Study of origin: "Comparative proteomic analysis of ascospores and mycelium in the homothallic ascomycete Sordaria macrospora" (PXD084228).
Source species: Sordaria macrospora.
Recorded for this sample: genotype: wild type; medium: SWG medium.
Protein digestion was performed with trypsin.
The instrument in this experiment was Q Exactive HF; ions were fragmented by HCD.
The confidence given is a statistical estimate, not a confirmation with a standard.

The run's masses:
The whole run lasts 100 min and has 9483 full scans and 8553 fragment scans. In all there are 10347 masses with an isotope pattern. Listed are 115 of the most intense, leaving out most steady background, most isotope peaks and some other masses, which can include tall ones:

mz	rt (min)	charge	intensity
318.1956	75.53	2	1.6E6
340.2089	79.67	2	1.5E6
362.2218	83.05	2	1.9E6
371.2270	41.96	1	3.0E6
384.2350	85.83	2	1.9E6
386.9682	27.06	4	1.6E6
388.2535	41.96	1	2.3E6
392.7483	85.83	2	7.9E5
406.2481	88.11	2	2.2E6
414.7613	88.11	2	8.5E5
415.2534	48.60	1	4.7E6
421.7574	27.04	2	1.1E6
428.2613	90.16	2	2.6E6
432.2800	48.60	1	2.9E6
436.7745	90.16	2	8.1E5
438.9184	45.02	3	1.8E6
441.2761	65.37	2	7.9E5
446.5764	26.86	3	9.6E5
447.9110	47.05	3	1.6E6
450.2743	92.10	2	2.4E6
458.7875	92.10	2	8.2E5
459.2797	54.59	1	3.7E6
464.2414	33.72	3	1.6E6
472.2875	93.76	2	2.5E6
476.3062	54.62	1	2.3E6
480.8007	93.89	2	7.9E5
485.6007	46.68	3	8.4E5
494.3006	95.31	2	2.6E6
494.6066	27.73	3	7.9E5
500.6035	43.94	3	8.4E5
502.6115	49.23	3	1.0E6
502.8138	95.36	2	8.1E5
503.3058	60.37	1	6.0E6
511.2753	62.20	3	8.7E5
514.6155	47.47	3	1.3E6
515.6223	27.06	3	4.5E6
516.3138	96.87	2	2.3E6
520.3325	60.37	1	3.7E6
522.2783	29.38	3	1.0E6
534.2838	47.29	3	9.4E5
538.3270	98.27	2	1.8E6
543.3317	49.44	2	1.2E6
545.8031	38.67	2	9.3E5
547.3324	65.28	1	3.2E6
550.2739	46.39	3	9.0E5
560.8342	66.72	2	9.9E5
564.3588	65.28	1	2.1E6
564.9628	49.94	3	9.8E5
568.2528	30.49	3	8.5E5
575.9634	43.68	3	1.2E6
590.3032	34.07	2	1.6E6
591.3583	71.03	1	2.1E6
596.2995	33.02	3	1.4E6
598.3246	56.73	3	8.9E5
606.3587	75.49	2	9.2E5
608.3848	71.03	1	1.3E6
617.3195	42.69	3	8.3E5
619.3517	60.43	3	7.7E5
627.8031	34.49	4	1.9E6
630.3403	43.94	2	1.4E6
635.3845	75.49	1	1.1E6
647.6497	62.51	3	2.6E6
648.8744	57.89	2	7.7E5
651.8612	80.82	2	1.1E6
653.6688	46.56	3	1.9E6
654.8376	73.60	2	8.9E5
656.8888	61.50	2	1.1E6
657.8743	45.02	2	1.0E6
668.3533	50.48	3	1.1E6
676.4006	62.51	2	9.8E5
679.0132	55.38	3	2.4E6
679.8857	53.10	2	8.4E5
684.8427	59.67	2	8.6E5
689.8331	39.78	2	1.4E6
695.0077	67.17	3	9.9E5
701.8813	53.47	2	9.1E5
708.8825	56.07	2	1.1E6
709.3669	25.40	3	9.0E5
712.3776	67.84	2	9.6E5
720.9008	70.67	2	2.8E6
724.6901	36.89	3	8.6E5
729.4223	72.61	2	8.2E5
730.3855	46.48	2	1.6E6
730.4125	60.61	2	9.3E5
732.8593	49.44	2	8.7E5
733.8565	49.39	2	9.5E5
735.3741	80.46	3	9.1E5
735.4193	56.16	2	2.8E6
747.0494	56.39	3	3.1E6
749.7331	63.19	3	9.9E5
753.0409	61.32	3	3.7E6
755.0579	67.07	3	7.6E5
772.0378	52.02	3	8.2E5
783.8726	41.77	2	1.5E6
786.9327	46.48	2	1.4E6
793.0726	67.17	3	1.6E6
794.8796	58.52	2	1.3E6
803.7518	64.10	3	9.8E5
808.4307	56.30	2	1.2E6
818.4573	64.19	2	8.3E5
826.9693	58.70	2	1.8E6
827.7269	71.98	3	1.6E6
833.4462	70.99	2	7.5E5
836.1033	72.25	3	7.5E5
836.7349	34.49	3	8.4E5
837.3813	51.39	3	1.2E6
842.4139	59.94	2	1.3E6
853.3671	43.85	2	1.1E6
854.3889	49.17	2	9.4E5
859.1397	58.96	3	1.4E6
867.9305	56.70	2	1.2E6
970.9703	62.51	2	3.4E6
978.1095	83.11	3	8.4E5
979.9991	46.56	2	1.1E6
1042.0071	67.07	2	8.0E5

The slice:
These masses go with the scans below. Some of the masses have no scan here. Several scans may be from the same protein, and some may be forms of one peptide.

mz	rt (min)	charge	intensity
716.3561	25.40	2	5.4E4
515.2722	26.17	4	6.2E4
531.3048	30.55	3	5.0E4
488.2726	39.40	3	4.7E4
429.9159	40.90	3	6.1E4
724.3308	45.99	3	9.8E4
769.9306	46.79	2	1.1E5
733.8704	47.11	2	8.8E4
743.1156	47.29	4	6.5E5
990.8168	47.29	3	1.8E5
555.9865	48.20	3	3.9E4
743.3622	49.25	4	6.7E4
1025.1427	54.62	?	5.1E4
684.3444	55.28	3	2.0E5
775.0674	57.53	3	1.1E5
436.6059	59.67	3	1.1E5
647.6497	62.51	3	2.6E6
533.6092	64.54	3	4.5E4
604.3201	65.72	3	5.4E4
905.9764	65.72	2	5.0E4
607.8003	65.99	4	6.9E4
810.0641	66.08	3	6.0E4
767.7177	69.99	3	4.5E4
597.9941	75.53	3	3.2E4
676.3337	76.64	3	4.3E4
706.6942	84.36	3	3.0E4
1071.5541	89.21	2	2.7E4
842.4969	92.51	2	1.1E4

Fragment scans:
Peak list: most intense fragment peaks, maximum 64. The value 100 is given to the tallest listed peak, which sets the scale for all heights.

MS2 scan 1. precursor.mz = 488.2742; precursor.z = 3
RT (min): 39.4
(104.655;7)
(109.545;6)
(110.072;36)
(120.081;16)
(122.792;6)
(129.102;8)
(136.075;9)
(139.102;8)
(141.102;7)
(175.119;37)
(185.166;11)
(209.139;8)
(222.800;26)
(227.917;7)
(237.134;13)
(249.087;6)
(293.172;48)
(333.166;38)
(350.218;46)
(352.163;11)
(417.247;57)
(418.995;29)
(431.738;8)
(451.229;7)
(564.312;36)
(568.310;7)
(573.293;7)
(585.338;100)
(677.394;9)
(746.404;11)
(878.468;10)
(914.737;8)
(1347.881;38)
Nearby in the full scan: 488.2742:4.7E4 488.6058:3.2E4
Assignment: IVHVDLSNPALER, 0.99
Source protein: Uncharacterized protein (SMACR_05172, A0A8S8ZQX4)
Peaks accounted for:
| m/z | ion |
|---|---|
| 585.34 | y5 |
| 417.25 | y3 |
| 293.17 | y5^2+ |
| 350.22 | b3 |
| 175.12 | y1 |
| 564.31 | b5 |
| 110.07 | imm. H |
| 237.13 | internal VH |
| 352.16 | internal HVD |
| 185.17 | a2 |
| 878.47 | b8 |
| 677.39 | b6 |
| 209.14 | internal VH-CO |
| 568.31 | y5-NH3 |
| 451.23 | internal VHVD |

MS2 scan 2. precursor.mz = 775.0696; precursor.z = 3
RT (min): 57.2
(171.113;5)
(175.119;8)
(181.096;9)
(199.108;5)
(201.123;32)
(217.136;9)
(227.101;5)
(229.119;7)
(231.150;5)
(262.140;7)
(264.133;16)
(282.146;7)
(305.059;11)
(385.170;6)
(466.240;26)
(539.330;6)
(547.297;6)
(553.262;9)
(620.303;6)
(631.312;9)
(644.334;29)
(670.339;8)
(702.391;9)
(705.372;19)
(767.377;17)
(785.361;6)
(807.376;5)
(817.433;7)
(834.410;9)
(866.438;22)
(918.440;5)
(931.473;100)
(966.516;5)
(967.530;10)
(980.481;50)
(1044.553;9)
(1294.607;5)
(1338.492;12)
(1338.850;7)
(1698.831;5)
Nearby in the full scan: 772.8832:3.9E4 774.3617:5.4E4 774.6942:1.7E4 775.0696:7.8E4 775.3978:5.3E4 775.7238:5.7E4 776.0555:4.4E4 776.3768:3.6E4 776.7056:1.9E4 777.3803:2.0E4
Assignment: KFGATDFVNPTTLPEGTSVVDK, 0.90
Source protein: S-(hydroxymethyl)glutathione dehydrogenase (SMACR_06557, A0A8S8ZYN4)
Peaks accounted for:
| m/z | ion |
|---|---|
| 931.47 | y9 |
| 980.48 | b9 |
| 466.24 | y9^2+ |
| 866.44 | b8 |
| 705.37 | y7 |
| 767.38 | b7 |
| 181.10 | internal PT-H2O |
| 1044.55 | y10 |
| 631.31 | b12-H2O^2+ |
| 834.41 | y8 |
| 262.14 | y2 |
| 620.30 | b6 |
| 385.17 | internal PEGT |
| 199.11 | internal PT |
| 227.10 | internal PE |
| 171.11 | internal PT-CO |

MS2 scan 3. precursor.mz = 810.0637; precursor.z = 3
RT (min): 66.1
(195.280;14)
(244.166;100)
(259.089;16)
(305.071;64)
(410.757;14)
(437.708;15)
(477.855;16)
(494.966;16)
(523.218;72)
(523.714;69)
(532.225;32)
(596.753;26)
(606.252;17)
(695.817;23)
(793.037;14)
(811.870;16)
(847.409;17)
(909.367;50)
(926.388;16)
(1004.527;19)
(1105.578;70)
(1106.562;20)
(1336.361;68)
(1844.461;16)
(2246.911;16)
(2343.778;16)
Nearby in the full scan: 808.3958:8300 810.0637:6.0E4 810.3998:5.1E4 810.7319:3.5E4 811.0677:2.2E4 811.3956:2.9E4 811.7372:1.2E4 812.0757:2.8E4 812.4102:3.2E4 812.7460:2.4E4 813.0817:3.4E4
Assignment: QDEHSSLEHFITFSVINAEPK, 0.90
Source protein: Bet v1-like protein (SMACR_00808, A0A8S8ZYQ9)
Peaks accounted for:
| m/z | ion |
|---|---|
| 244.17 | y2 |
| 523.22 | b9-H2O^2+ |
| 1105.58 | y10 |
| 523.71 | b9-NH3^2+ |
| 909.37 | b8-NH3 |
| 532.23 | b9^2+ |
| 596.75 | b10-H2O^2+ |
| 1004.53 | y9 |
| 926.39 | b8 |

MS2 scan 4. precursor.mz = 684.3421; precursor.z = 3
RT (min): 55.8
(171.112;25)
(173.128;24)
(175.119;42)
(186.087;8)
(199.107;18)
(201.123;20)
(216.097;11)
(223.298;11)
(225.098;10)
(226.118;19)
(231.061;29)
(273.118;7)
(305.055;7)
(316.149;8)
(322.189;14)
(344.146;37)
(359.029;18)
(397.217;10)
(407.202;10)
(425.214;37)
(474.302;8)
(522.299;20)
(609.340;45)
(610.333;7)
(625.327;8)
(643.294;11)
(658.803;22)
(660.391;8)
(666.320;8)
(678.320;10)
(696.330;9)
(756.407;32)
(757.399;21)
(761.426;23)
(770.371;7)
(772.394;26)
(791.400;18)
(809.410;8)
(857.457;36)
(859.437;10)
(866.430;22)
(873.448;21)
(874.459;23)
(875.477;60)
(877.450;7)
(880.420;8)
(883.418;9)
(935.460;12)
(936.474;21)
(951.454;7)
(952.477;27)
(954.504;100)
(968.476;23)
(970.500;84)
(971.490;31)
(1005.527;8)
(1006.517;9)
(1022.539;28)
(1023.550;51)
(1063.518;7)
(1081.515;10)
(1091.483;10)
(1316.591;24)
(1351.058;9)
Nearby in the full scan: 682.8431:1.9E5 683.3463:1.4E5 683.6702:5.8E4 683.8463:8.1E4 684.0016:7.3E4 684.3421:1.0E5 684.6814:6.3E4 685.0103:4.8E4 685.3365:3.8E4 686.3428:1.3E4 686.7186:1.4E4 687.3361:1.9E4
Assignment: none found

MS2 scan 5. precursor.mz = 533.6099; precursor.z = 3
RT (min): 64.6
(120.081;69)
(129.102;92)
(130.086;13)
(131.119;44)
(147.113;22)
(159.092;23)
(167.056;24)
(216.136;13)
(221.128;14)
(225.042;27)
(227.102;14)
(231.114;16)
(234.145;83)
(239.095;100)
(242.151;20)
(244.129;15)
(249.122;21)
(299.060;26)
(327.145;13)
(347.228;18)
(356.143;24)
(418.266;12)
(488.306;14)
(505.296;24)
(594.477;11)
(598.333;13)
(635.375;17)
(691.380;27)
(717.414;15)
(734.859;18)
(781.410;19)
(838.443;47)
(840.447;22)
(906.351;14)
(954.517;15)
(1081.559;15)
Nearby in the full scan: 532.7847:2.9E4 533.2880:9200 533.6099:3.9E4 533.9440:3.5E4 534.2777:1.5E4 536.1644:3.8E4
Assignment: LQEFDKFWSAISK, 0.99
Source protein: Bet v1-like protein (SMACR_00808, A0A8S8ZYQ9)
Peaks accounted for:
| m/z | ion |
|---|---|
| 129.10 | y1-H2O |
| 234.15 | y2 |
| 120.08 | imm. F |
| 838.44 | y7 |
| 691.38 | y6 |
| 505.30 | y5 |
| 159.09 | imm. W |
| 147.11 | y1 |
| 242.15 | b2 |
| 734.86 | y12-NH3^2+ |
| 347.23 | y3 |
| 1081.56 | y9 |
| 244.13 | internal DK |
| 216.14 | y2-H2O |
| 130.09 | y1-NH3 |
| 418.27 | y4 |

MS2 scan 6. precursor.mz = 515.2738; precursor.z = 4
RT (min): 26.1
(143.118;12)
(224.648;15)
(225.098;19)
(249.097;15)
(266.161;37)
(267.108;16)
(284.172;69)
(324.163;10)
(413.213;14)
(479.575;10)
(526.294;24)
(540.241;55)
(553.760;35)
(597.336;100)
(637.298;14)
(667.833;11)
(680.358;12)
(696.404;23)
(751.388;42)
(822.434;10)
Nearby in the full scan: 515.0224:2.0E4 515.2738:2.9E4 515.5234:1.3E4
Assignment: VSHSEPPKEDLAAVALEHK picked at isotope +1, 0.99
Source protein: Branched-chain-amino-acid aminotransferase (SMACR_05595, A0A8S8ZEV9)
Peaks accounted for:
| m/z | ion |
|---|---|
| 597.34 | y5 |
| 284.17 | y2 |
| 540.24 | b5 |
| 266.16 | y2-H2O |
| 553.76 | b10^2+ |
| 526.29 | y4 |
| 696.40 | y6 |
| 225.10 | internal SH |
| 267.11 | internal EH |
| 249.10 | internal EH-H2O |
| 637.30 | b6 |
| 413.21 | y3 |
| 680.36 | internal PPKEDL |
| 324.16 | b3 |

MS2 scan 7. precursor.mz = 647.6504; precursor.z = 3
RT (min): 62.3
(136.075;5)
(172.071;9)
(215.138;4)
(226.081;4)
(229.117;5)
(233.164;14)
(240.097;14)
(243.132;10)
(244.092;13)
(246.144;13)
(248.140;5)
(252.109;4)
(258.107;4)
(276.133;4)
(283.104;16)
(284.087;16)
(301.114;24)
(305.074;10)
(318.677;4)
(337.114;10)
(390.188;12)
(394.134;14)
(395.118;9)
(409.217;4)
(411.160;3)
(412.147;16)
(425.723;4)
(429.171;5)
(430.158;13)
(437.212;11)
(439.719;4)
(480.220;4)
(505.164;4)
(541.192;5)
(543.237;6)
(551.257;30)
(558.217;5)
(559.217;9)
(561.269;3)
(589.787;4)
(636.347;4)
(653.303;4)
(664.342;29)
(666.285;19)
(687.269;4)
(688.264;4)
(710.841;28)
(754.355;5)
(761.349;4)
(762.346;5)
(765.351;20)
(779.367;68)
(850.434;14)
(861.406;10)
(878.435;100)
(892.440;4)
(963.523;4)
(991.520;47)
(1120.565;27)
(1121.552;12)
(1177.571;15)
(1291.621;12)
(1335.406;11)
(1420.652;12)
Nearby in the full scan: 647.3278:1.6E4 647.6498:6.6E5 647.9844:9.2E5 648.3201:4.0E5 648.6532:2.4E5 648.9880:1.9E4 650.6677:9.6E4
Assignment: DTIMFRNQGAQVYRNGA, 0.35
Source protein: DNA replication licensing factor MCM5 (SMACR_03239, A0A8S8ZY94), if the peptide is right
Peaks accounted for:
| m/z | ion |
|---|---|
| 878.44 | b7 |
| 1177.57 | y11 |
| 244.09 | y3-NH3 |
| 861.41 | b7-NH3 |
| 754.36 | b13-NH3^2+ |
| 136.08 | imm. Y |
| 439.72 | b7^2+ |

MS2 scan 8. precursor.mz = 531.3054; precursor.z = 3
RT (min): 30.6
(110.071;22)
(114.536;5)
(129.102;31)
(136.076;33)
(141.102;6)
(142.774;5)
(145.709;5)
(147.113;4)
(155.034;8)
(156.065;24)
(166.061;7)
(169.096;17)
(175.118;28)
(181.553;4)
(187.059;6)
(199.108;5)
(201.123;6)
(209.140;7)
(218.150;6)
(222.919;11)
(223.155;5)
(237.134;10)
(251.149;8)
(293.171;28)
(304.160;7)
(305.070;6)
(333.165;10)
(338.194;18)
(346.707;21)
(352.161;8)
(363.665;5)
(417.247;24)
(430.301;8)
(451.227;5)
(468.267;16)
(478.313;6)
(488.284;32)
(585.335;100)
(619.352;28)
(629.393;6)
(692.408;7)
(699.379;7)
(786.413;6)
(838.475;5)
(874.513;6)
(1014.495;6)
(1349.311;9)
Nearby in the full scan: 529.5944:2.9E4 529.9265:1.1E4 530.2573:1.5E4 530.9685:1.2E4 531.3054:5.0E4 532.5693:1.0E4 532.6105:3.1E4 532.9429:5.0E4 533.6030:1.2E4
Assignment: KIVHVDLSNPALER picked at isotope +1, 0.99
Source protein: Uncharacterized protein (SMACR_05172, A0A8S8ZQX4)
Peaks accounted for:
| m/z | ion |
|---|---|
| 585.34 | y5 |
| 488.28 | y4 |
| 293.17 | y5^2+ |
| 175.12 | y1 |
| 417.25 | y3 |
| 110.07 | imm. H |
| 346.71 | b6^2+ |
| 338.19 | b6-NH3^2+ |
| 169.10 | internal PA |
| 237.13 | internal VH |
| 352.16 | internal HVD |
| 692.41 | b6 |
| 304.16 | y2 |
| 209.14 | internal VH-CO |
| 699.38 | y6 |
| 478.31 | b4 |
| 141.10 | internal PA-CO |
| 786.41 | y7 |
| 201.12 | internal LS |
| 874.51 | b8-H2O |
| 451.23 | internal VHVD |

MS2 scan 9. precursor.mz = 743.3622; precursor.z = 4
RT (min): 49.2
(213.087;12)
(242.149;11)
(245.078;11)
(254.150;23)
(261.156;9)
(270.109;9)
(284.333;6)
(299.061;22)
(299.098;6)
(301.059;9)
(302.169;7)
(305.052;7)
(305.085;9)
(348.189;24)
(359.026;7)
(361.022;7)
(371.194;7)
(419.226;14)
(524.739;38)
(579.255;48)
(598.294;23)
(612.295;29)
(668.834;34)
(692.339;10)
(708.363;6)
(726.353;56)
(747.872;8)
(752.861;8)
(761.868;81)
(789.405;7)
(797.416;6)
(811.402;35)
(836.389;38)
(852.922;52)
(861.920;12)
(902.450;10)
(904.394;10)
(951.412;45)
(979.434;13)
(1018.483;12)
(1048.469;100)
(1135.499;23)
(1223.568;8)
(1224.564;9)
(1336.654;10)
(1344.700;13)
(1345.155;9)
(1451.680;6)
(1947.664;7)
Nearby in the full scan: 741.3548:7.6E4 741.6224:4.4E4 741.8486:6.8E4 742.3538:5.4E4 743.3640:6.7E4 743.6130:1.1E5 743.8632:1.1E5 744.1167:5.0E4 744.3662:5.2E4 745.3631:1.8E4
Assignment: LQTDHIGHTGYIN[+0.9840]AVTISPDGSLC[+57.0215]ASGGK, 0.99
Source protein: Guanine nucleotide-binding protein subunit beta-like protein (SMACR_07639, A0A8S9A073)
Peaks accounted for:
| m/z | ion |
|---|---|
| 1048.47 | y11 |
| 761.87 | b14^2+ |
| 726.35 | b13^2+ |
| 852.92 | b16-H2O^2+ |
| 579.26 | y6 |
| 951.41 | y10 |
| 524.74 | y11^2+ |
| 836.39 | y9 |
| 811.40 | b15^2+ |
| 668.83 | b12^2+ |
| 612.30 | b11^2+ |
| 348.19 | y4 |
| 1135.50 | y12 |
| 419.23 | y5 |
| 213.09 | internal PD |
| 861.92 | b16^2+ |
| 242.15 | b2 |
| 692.34 | y7 |
| 1336.65 | b12 |
| 902.45 | b8 |
| 261.16 | y3 |
| 270.11 | internal PDG |
| 1224.56 | b11 M+1 |
| 1223.57 | b11 |
| 752.86 | b14-H2O^2+ |
| 302.17 | internal TIS |
| 1451.68 | b13 |
| 708.36 | b6 |

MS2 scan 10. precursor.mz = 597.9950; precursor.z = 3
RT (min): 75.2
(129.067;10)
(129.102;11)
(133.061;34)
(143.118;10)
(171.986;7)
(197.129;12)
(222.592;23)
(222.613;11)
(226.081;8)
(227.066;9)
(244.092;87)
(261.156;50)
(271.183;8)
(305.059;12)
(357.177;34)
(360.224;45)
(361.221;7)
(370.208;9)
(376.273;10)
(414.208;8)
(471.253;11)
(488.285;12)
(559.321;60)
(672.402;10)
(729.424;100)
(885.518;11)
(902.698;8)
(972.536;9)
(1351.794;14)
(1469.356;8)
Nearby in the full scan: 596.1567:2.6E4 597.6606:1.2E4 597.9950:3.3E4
Assignment: IFVKHM[+15.9949]YQGLRPMR, 0.30
Source protein: F-box domain-containing protein (SMACR_07749, A0A8S8ZR21), if the peptide is right
Peaks accounted for:
| m/z | ion |
|---|---|
| 729.42 | y6 |
| 559.32 | y4 |
| 261.16 | b2 |
| 360.22 | b3 |
| 672.40 | y5 |

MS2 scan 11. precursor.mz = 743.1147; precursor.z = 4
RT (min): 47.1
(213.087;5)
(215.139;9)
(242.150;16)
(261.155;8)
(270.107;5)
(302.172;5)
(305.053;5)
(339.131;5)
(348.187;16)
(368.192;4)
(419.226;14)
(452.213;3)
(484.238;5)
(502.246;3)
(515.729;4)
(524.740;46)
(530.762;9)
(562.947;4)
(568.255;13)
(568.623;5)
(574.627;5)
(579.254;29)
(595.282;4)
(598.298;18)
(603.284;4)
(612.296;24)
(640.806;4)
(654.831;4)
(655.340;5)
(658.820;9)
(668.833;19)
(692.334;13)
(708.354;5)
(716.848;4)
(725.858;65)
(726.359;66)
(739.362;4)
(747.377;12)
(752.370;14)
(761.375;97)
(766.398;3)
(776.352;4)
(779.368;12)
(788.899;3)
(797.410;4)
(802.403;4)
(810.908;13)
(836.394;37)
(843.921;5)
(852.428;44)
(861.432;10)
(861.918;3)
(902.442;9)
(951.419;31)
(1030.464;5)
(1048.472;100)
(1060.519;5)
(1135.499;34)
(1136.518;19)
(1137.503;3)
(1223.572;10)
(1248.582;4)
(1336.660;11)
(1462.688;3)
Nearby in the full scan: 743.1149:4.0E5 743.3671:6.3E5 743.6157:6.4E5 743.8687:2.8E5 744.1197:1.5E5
Against scan 9, the neutral mass is about 0.99 Da lighter. Recurring here: that scan's y5, y6, y7, y9, y10, y11, y11^2+ and y12. Moved by the same mass, divided by the ion's charge: scan 9's b13^2+ to 725.86, b14^2+ to 761.38, b15^2+ to 810.91, b16^2+ to 861.43.
Assignment: LQTDHIGHTGYINAVTISPDGSLC[+57.0215]ASGGK, 0.99
Source protein: Guanine nucleotide-binding protein subunit beta-like protein (SMACR_07639, A0A8S9A073)
Peaks accounted for:
| m/z | ion |
|---|---|
| 1048.47 | y11 |
| 761.38 | b14^2+ |
| 726.36 | b13^2+ M+1 |
| 725.86 | b13^2+ |
| 524.74 | y11^2+ |
| 852.43 | b16-H2O^2+ |
| 836.39 | y9 |
| 1135.50 | y12 |
| 951.42 | y10 |
| 579.25 | y6 |
| 612.30 | b11^2+ |
| 668.83 | b12^2+ |
| 348.19 | y4 |
| 242.15 | b2 |
| 752.37 | b14-H2O^2+ |
| 419.23 | y5 |
| 692.33 | y7 |
| 810.91 | b15^2+ |
| 568.26 | y12^2+ |
| 779.37 | y8 |
| 747.38 | b7-H2O |
| 1336.66 | b12 |
| 861.43 | b16^2+ |
| 1223.57 | b11 |
| 530.76 | b10^2+ |
| 902.44 | b8 |
| 215.14 | internal TI |
| 261.16 | y3 |
| 213.09 | internal PD |
| 484.24 | b13^3+ |
| 302.17 | internal TIS |
| 574.63 | b16^3+ |
| 1060.52 | b10 |
| 708.35 | b6 |
| 270.11 | internal PDG |
| 1030.46 | y11-H2O |
| 515.73 | y11-H2O^2+ |
| 716.85 | b13-H2O^2+ |
| 603.28 | b11-H2O^2+ |
| 802.40 | b15-NH3^2+ |
| 1248.58 | y13 |
| 595.28 | b5 |
| 502.25 | b9^2+ |

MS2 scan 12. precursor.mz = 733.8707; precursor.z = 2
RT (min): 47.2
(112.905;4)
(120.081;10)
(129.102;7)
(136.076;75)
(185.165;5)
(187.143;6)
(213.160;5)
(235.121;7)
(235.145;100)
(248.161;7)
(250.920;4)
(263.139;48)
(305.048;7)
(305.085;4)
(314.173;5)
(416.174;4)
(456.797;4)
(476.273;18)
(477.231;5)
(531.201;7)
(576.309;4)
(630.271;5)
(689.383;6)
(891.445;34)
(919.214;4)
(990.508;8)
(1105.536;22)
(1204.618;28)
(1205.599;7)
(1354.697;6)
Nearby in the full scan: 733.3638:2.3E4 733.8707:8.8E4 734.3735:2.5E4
Assignment: YVVDVSDNVDITK, 0.99
Source protein: 26S proteasome regulatory subunit 8 homolog (SMACR_04125, A0A8S8ZHT0)
Peaks accounted for:
| m/z | ion |
|---|---|
| 235.15 | a2 |
| 136.08 | imm. Y |
| 263.14 | b2 |
| 891.45 | y8 |
| 1204.62 | y11 |
| 1105.54 | y10 |
| 476.27 | y4 |
| 990.51 | y9 |
| 248.16 | y2 |
| 129.10 | y1-H2O |
| 689.38 | y6 |
| 477.23 | b4 |
| 314.17 | internal VVD |
| 576.31 | b5 |

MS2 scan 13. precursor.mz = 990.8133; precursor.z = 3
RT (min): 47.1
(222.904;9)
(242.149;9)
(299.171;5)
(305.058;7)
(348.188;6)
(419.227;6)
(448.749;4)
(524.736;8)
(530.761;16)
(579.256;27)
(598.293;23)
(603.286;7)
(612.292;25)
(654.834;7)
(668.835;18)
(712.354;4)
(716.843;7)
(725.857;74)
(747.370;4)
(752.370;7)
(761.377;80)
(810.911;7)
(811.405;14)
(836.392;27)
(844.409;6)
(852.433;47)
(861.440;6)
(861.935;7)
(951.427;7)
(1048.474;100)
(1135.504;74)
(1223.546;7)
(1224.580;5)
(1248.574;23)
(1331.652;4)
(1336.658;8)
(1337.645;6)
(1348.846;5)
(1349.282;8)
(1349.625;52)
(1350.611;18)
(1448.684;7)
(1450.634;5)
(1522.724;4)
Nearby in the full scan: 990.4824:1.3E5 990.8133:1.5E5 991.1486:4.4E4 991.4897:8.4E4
Assignment: LQTDHIGHTGYINAVTISPDGSLC[+57.0215]ASGGK picked at isotope +1, 0.85
Source protein: Guanine nucleotide-binding protein subunit beta-like protein (SMACR_07639, A0A8S9A073)
Peaks accounted for:
| m/z | ion |
|---|---|
| 1048.47 | y11 |
| 761.38 | b14^2+ |
| 725.86 | b13^2+ |
| 1135.50 | y12 |
| 1349.63 | y14 |
| 852.43 | b16-H2O^2+ |
| 579.26 | y6 |
| 836.39 | y9 |
| 612.29 | b11^2+ |
| 1248.57 | y13 |
| 668.84 | b12^2+ |
| 530.76 | b10^2+ |
| 811.41 | b15^2+ M+1 |
| 242.15 | b2 |
| 1336.66 | b12 |
| 524.74 | y11^2+ |
| 810.91 | b15^2+ |
| 752.37 | b14-H2O^2+ |
| 951.43 | y10 |
| 861.94 | b16^2+ M+1 |
| 716.84 | b13-H2O^2+ |
| 603.29 | b11-H2O^2+ |
| 1448.68 | y15 |
| 348.19 | y4 |
| 419.23 | y5 |
| 861.44 | b16^2+ |
| 299.17 | internal INA |
| 747.37 | b7-H2O |

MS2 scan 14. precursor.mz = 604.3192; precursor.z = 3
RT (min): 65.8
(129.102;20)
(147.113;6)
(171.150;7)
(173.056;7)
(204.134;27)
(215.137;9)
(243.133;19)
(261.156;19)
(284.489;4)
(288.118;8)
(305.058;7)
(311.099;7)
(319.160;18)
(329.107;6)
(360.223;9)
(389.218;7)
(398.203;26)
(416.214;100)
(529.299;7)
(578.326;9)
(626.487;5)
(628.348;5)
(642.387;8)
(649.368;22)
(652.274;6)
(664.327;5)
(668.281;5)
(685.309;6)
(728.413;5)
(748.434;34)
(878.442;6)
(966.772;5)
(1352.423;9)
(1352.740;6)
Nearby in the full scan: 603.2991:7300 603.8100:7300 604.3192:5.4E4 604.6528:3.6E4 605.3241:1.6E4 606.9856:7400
Assignment: VVENNELELEIIPN[+0.9840]GK, 0.99
Source protein: UTP--glucose-1-phosphate uridylyltransferase (SMACR_04810, A0A8S8ZWD4)
Peaks accounted for:
| m/z | ion |
|---|---|
| 416.21 | y4 |
| 204.13 | y2 |
| 398.20 | y4-H2O |
| 129.10 | y1-H2O |
| 243.13 | internal EL |
| 319.16 | y3 |
| 215.14 | internal EL-CO |
| 642.39 | y6 |
| 529.30 | y5 |
| 173.06 | internal N[+0.9840]G |
| 171.15 | a2 |
| 147.11 | y1 |
| 685.31 | b6 |
| 668.28 | b6-NH3 |
| 628.35 | y11^2+ |

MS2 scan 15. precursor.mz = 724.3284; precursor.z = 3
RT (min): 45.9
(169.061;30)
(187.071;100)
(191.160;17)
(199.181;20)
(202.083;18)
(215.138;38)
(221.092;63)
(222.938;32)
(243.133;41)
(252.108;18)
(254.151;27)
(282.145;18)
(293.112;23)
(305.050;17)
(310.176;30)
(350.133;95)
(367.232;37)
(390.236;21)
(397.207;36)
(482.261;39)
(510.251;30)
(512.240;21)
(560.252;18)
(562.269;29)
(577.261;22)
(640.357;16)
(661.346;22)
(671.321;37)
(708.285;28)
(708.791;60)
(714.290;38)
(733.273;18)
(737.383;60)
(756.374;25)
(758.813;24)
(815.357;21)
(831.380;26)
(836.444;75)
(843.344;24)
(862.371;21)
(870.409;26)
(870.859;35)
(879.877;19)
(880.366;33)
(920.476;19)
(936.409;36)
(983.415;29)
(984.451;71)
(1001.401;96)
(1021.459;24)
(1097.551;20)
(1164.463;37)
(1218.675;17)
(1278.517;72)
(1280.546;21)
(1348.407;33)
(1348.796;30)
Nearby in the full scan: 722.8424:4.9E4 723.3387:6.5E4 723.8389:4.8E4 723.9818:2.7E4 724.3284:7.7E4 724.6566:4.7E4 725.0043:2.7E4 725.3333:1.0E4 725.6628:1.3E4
Assignment: EGLIELTHNYGTESDDSYK, 0.99
Source protein: Lactoylglutathione lyase (SMACR_03451, A0A8S8ZWS3)
Peaks accounted for:
| m/z | ion |
|---|---|
| 187.07 | b2 |
| 1001.40 | y9 |
| 1278.52 | y11 |
| 984.45 | y17-NH3^2+ |
| 714.29 | y6 |
| 1164.46 | y10 |
| 936.41 | y16^2+ |
| 397.21 | y3 |
| 870.86 | y15-H2O^2+ |
| 310.18 | y2 |
| 169.06 | b2-H2O |
| 708.29 | y12^2+ |
| 1021.46 | y18^2+ |
| 758.81 | y13^2+ |
| 843.34 | y7 |
| 815.36 | y14^2+ |
| 512.24 | y4 |
| 879.88 | y15^2+ |
| 282.15 | b3-H2O |

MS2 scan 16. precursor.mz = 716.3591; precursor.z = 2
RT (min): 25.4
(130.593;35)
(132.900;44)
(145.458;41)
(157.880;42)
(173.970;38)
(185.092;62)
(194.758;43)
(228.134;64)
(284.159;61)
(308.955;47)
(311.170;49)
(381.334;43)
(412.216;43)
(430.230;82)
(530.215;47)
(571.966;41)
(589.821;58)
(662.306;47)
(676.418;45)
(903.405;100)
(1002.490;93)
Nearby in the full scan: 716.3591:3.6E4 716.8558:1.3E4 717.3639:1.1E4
Assignment: no reliable match

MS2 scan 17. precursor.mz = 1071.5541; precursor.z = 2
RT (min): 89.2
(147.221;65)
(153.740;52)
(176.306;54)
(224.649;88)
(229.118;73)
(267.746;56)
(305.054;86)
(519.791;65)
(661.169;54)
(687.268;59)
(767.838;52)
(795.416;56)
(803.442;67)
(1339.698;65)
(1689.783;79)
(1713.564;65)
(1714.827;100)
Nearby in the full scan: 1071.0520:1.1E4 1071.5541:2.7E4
Assignment: unidentified

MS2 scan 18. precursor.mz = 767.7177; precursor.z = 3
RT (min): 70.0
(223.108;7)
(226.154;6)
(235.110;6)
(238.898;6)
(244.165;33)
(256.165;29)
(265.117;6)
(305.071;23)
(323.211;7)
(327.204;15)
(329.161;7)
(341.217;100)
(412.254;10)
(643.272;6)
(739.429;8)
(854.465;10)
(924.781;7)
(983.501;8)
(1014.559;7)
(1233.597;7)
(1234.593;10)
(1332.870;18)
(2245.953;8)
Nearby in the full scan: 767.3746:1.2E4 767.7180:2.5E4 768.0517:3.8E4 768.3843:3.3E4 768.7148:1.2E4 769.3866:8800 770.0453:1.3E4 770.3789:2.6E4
Assignment: AAIAWGAGQELSYEDVEVAPPK, 0.90
Source protein: S-(hydroxymethyl)glutathione dehydrogenase (SMACR_06557, A0A8S8ZYN4)
Peaks accounted for:
| m/z | ion |
|---|---|
| 341.22 | y3 |
| 244.17 | y2 |
| 256.17 | b3 |
| 327.20 | b4 |
| 1234.59 | y11 M+1 |
| 854.47 | y8 |
| 412.25 | y4 |
| 739.43 | y7 |
| 983.50 | y9 |
| 1233.60 | y11 |
| 226.15 | y2-H2O |

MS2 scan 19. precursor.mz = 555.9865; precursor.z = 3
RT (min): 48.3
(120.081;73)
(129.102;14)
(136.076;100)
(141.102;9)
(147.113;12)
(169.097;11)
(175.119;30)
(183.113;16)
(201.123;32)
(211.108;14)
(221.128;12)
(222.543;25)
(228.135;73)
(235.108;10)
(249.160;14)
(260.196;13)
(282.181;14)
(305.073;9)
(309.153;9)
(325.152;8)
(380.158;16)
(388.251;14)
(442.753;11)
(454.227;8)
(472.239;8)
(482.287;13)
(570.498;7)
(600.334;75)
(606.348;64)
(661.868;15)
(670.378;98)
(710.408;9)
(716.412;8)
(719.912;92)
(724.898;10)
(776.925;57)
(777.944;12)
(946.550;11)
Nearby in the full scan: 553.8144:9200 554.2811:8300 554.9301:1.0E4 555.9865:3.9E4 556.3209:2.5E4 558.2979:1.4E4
Assignment: LNVQTFPRPPLVER, 0.99
Source protein: DUF427 domain-containing protein (SMACR_06858, A0A8S8ZPK4)
Peaks accounted for:
| m/z | ion |
|---|---|
| 670.38 | y11^2+ |
| 719.91 | y12^2+ |
| 228.14 | b2 |
| 120.08 | imm. F |
| 606.35 | y10^2+ |
| 776.93 | y13^2+ |
| 175.12 | y1 |
| 661.87 | y11-NH3^2+ |
| 211.11 | b2-NH3 |
| 482.29 | y8^2+ |
| 946.55 | y8-NH3 |

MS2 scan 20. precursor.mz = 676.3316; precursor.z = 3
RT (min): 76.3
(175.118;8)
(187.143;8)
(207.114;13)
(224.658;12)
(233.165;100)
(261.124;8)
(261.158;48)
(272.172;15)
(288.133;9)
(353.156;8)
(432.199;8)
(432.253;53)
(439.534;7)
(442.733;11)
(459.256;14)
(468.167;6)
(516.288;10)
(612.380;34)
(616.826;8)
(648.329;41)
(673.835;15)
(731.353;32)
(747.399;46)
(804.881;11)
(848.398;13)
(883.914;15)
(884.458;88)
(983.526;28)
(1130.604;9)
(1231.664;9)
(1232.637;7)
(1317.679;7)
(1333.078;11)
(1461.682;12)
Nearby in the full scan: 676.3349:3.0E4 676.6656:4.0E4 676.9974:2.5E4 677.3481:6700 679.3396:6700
Assignment: IFASFN[+0.9840]DTFVHVTDLSGR, 0.98
Source protein: 40S ribosomal protein S14 (SMACR_02109, A0A8S8ZK84)
Peaks accounted for:
| m/z | ion |
|---|---|
| 233.17 | a2 |
| 884.46 | y8 |
| 432.25 | y4 |
| 261.16 | b2 |
| 747.40 | y7 |
| 648.33 | y6 |
| 731.35 | y13^2+ |
| 983.53 | y9 |
| 883.91 | y16^2+ |
| 673.84 | y12^2+ |
| 848.40 | y15^2+ |
| 1461.68 | y13 |
| 804.88 | y14^2+ |
| 442.73 | y8^2+ |
| 1130.60 | y10 |
| 1231.66 | y11 |
| 175.12 | y1 |

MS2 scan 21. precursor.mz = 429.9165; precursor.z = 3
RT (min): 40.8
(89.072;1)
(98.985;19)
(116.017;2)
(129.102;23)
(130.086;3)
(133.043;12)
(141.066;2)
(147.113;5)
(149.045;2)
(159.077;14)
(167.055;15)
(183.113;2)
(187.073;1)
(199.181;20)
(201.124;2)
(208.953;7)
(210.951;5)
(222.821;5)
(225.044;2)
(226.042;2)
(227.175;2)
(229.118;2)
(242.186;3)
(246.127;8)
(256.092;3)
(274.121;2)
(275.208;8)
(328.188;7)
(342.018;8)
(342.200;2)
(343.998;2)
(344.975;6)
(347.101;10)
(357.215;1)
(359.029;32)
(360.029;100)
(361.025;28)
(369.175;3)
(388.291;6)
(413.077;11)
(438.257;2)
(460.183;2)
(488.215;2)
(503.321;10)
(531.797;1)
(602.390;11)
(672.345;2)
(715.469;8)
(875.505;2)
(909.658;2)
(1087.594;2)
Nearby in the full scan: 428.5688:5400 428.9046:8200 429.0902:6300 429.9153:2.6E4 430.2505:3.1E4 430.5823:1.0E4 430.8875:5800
Assignment: LIDAC[+57.0215]LVDLKK, 0.99
Source protein: Malate dehydrogenase (SMACR_08400, A0A8S8ZBS2)
Peaks accounted for:
| m/z | ion |
|---|---|
| 129.10 | y1-H2O |
| 199.18 | a2 |
| 133.04 | imm. C(cam) |
| 602.39 | y5 |
| 503.32 | y4 |
| 715.47 | y6 |
| 275.21 | y2 |
| 388.29 | y3 |
| 147.11 | y1 |
| 130.09 | y1-NH3 |
| 438.26 | y7^2+ |
| 875.51 | y7 |
| 342.20 | b3 |
| 227.18 | b2 |

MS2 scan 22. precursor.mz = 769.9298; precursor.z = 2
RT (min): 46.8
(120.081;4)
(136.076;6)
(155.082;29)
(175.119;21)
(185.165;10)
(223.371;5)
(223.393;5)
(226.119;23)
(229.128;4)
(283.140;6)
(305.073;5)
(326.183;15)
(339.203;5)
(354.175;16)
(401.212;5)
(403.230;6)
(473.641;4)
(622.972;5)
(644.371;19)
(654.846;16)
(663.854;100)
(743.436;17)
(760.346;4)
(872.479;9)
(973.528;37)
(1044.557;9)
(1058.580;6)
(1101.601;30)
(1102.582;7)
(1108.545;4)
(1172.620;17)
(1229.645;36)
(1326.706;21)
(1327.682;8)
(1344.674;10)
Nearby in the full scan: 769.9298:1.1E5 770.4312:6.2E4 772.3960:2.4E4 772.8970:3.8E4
Assignment: LVPGAGATEVQLVER, 0.99
Source protein: T-complex protein 1 subunit theta (SMACR_01988, A0A8S8ZQT0)
Peaks accounted for:
| m/z | ion |
|---|---|
| 663.85 | y13^2+ |
| 973.53 | y8 |
| 1229.65 | y12 |
| 1101.60 | y10 |
| 155.08 | internal PG |
| 226.12 | internal PGA |
| 175.12 | y1 |
| 1326.71 | y13 |
| 644.37 | y5 |
| 1172.62 | y11 |
| 743.44 | y6 |
| 354.18 | internal PGAGA |
| 654.85 | y13-H2O^2+ |
| 185.17 | a2 |
| 1044.56 | y9 |
| 872.48 | y7 |
| 283.14 | internal PGAG |
| 403.23 | y3 |

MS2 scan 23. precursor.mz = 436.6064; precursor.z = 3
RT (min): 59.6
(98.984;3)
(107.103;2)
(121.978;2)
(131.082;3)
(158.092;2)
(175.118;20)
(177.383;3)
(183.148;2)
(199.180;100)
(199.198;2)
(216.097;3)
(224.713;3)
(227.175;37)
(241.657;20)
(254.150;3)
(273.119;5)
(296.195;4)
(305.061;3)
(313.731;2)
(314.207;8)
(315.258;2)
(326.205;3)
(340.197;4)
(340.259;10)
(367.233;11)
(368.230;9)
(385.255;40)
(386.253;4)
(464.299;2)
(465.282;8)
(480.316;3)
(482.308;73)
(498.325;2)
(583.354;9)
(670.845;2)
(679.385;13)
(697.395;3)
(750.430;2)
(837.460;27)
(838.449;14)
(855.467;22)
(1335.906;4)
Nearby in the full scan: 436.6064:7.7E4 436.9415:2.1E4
Assignment: LILISANTPPLR, 0.99
Source protein: Ribosomal protein eL8/eL30/eS12/Gadd45 domain-containing protein (SMACR_05515, A0A8S8ZXR1)
Peaks accounted for:
| m/z | ion |
|---|---|
| 199.18 | a2 |
| 482.31 | y4 |
| 385.26 | y3 |
| 227.18 | b2 |
| 837.46 | y8-H2O |
| 855.47 | y8 |
| 241.66 | y4^2+ |
| 175.12 | y1 |
| 679.39 | y6-H2O |
| 340.26 | b3 |
| 368.23 | y3-NH3 |
| 583.35 | y5 |
| 314.21 | internal LIS |
| 465.28 | y4-NH3 |
| 273.12 | internal SAN |
| 340.20 | y6-H2O^2+ |
| 296.20 | internal LIS-H2O |
| 216.10 | internal NT |
| 697.40 | y6 |
| 464.30 | y4-H2O |
| 750.43 | y7-H2O |
| 158.09 | y1-NH3 |

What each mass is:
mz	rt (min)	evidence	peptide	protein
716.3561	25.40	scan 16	unknown	-
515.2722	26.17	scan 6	VSHSEPPKEDLAAVALEHK picked at isotope +1	Branched-chain-amino-acid aminotransferase (A0A8S8ZEV9)
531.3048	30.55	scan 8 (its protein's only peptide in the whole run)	KIVHVDLSNPALER picked at isotope +1	Uncharacterized protein (A0A8S8ZQX4) (rests on one peptide)
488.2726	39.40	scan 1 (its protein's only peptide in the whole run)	IVHVDLSNPALER	Uncharacterized protein (A0A8S8ZQX4) (rests on one peptide)
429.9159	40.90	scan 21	LIDAC[+57.0215]LVDLKK	Malate dehydrogenase (A0A8S8ZBS2)
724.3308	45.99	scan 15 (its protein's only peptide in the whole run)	EGLIELTHNYGTESDDSYK	Lactoylglutathione lyase (A0A8S8ZWS3) (rests on one peptide)
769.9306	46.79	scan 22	LVPGAGATEVQLVER	T-complex protein 1 subunit theta (A0A8S8ZQT0)
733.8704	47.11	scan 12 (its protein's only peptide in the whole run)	YVVDVSDNVDITK	26S proteasome regulatory subunit 8 homolog (A0A8S8ZHT0) (rests on one peptide)
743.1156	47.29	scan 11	LQTDHIGHTGYINAVTISPDGSLC[+57.0215]ASGGK	Guanine nucleotide-binding protein subunit beta-like protein (A0A8S9A073)
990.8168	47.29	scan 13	LQTDHIGHTGYINAVTISPDGSLC[+57.0215]ASGGK picked at isotope +1	Guanine nucleotide-binding protein subunit beta-like protein (A0A8S9A073)
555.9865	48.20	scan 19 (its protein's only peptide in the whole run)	LNVQTFPRPPLVER	DUF427 domain-containing protein (A0A8S8ZPK4) (rests on one peptide)
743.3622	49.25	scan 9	LQTDHIGHTGYIN[+0.9840]AVTISPDGSLC[+57.0215]ASGGK	Guanine nucleotide-binding protein subunit beta-like protein (A0A8S9A073)
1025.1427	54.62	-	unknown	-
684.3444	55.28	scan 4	unknown	-
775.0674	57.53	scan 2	KFGATDFVNPTTLPEGTSVVDK	S-(hydroxymethyl)glutathione dehydrogenase (A0A8S8ZYN4)
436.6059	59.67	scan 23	LILISANTPPLR	Ribosomal protein eL8/eL30/eS12/Gadd45 domain-containing protein (A0A8S8ZXR1)
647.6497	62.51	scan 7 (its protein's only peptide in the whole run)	DTIMFRNQGAQVYRNGA (only a guess)	DNA replication licensing factor MCM5 (A0A8S8ZY94), if the peptide is right (rests on one peptide)
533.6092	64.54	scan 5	LQEFDKFWSAISK	Bet v1-like protein (A0A8S8ZYQ9)
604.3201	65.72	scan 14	VVENNELELEIIPN[+0.9840]GK	UTP--glucose-1-phosphate uridylyltransferase (A0A8S8ZWD4)
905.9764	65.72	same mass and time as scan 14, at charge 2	VVENNELELEIIPN[+0.9840]GK	UTP--glucose-1-phosphate uridylyltransferase (A0A8S8ZWD4)
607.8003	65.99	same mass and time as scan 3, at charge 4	QDEHSSLEHFITFSVINAEPK	Bet v1-like protein (A0A8S8ZYQ9)
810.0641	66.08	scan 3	QDEHSSLEHFITFSVINAEPK	Bet v1-like protein (A0A8S8ZYQ9)
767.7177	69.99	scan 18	AAIAWGAGQELSYEDVEVAPPK	S-(hydroxymethyl)glutathione dehydrogenase (A0A8S8ZYN4)
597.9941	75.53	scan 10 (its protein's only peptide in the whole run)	IFVKHM[+15.9949]YQGLRPMR (only a guess)	F-box domain-containing protein (A0A8S8ZR21), if the peptide is right (rests on one peptide)
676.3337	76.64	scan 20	IFASFN[+0.9840]DTFVHVTDLSGR	40S ribosomal protein S14 (A0A8S8ZK84)
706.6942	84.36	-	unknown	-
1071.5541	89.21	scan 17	unknown	-
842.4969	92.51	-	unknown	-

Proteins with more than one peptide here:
- Scans 1 and 8: 2 peptides of Uncharacterized protein (SMACR_05172, A0A8S8ZQX4). These scans cover residues 404-417 of its 474 residues.
- Scans 2 and 18: 2 peptides of S-(hydroxymethyl)glutathione dehydrogenase (SMACR_06557, A0A8S8ZYN4). These scans cover residues 13-34 and 237-258 of its 381 residues.
- Scans 3 and 5: 2 peptides of Bet v1-like protein (SMACR_00808, A0A8S8ZYQ9). These scans cover residues 33-45 and 73-93 of its 160 residues.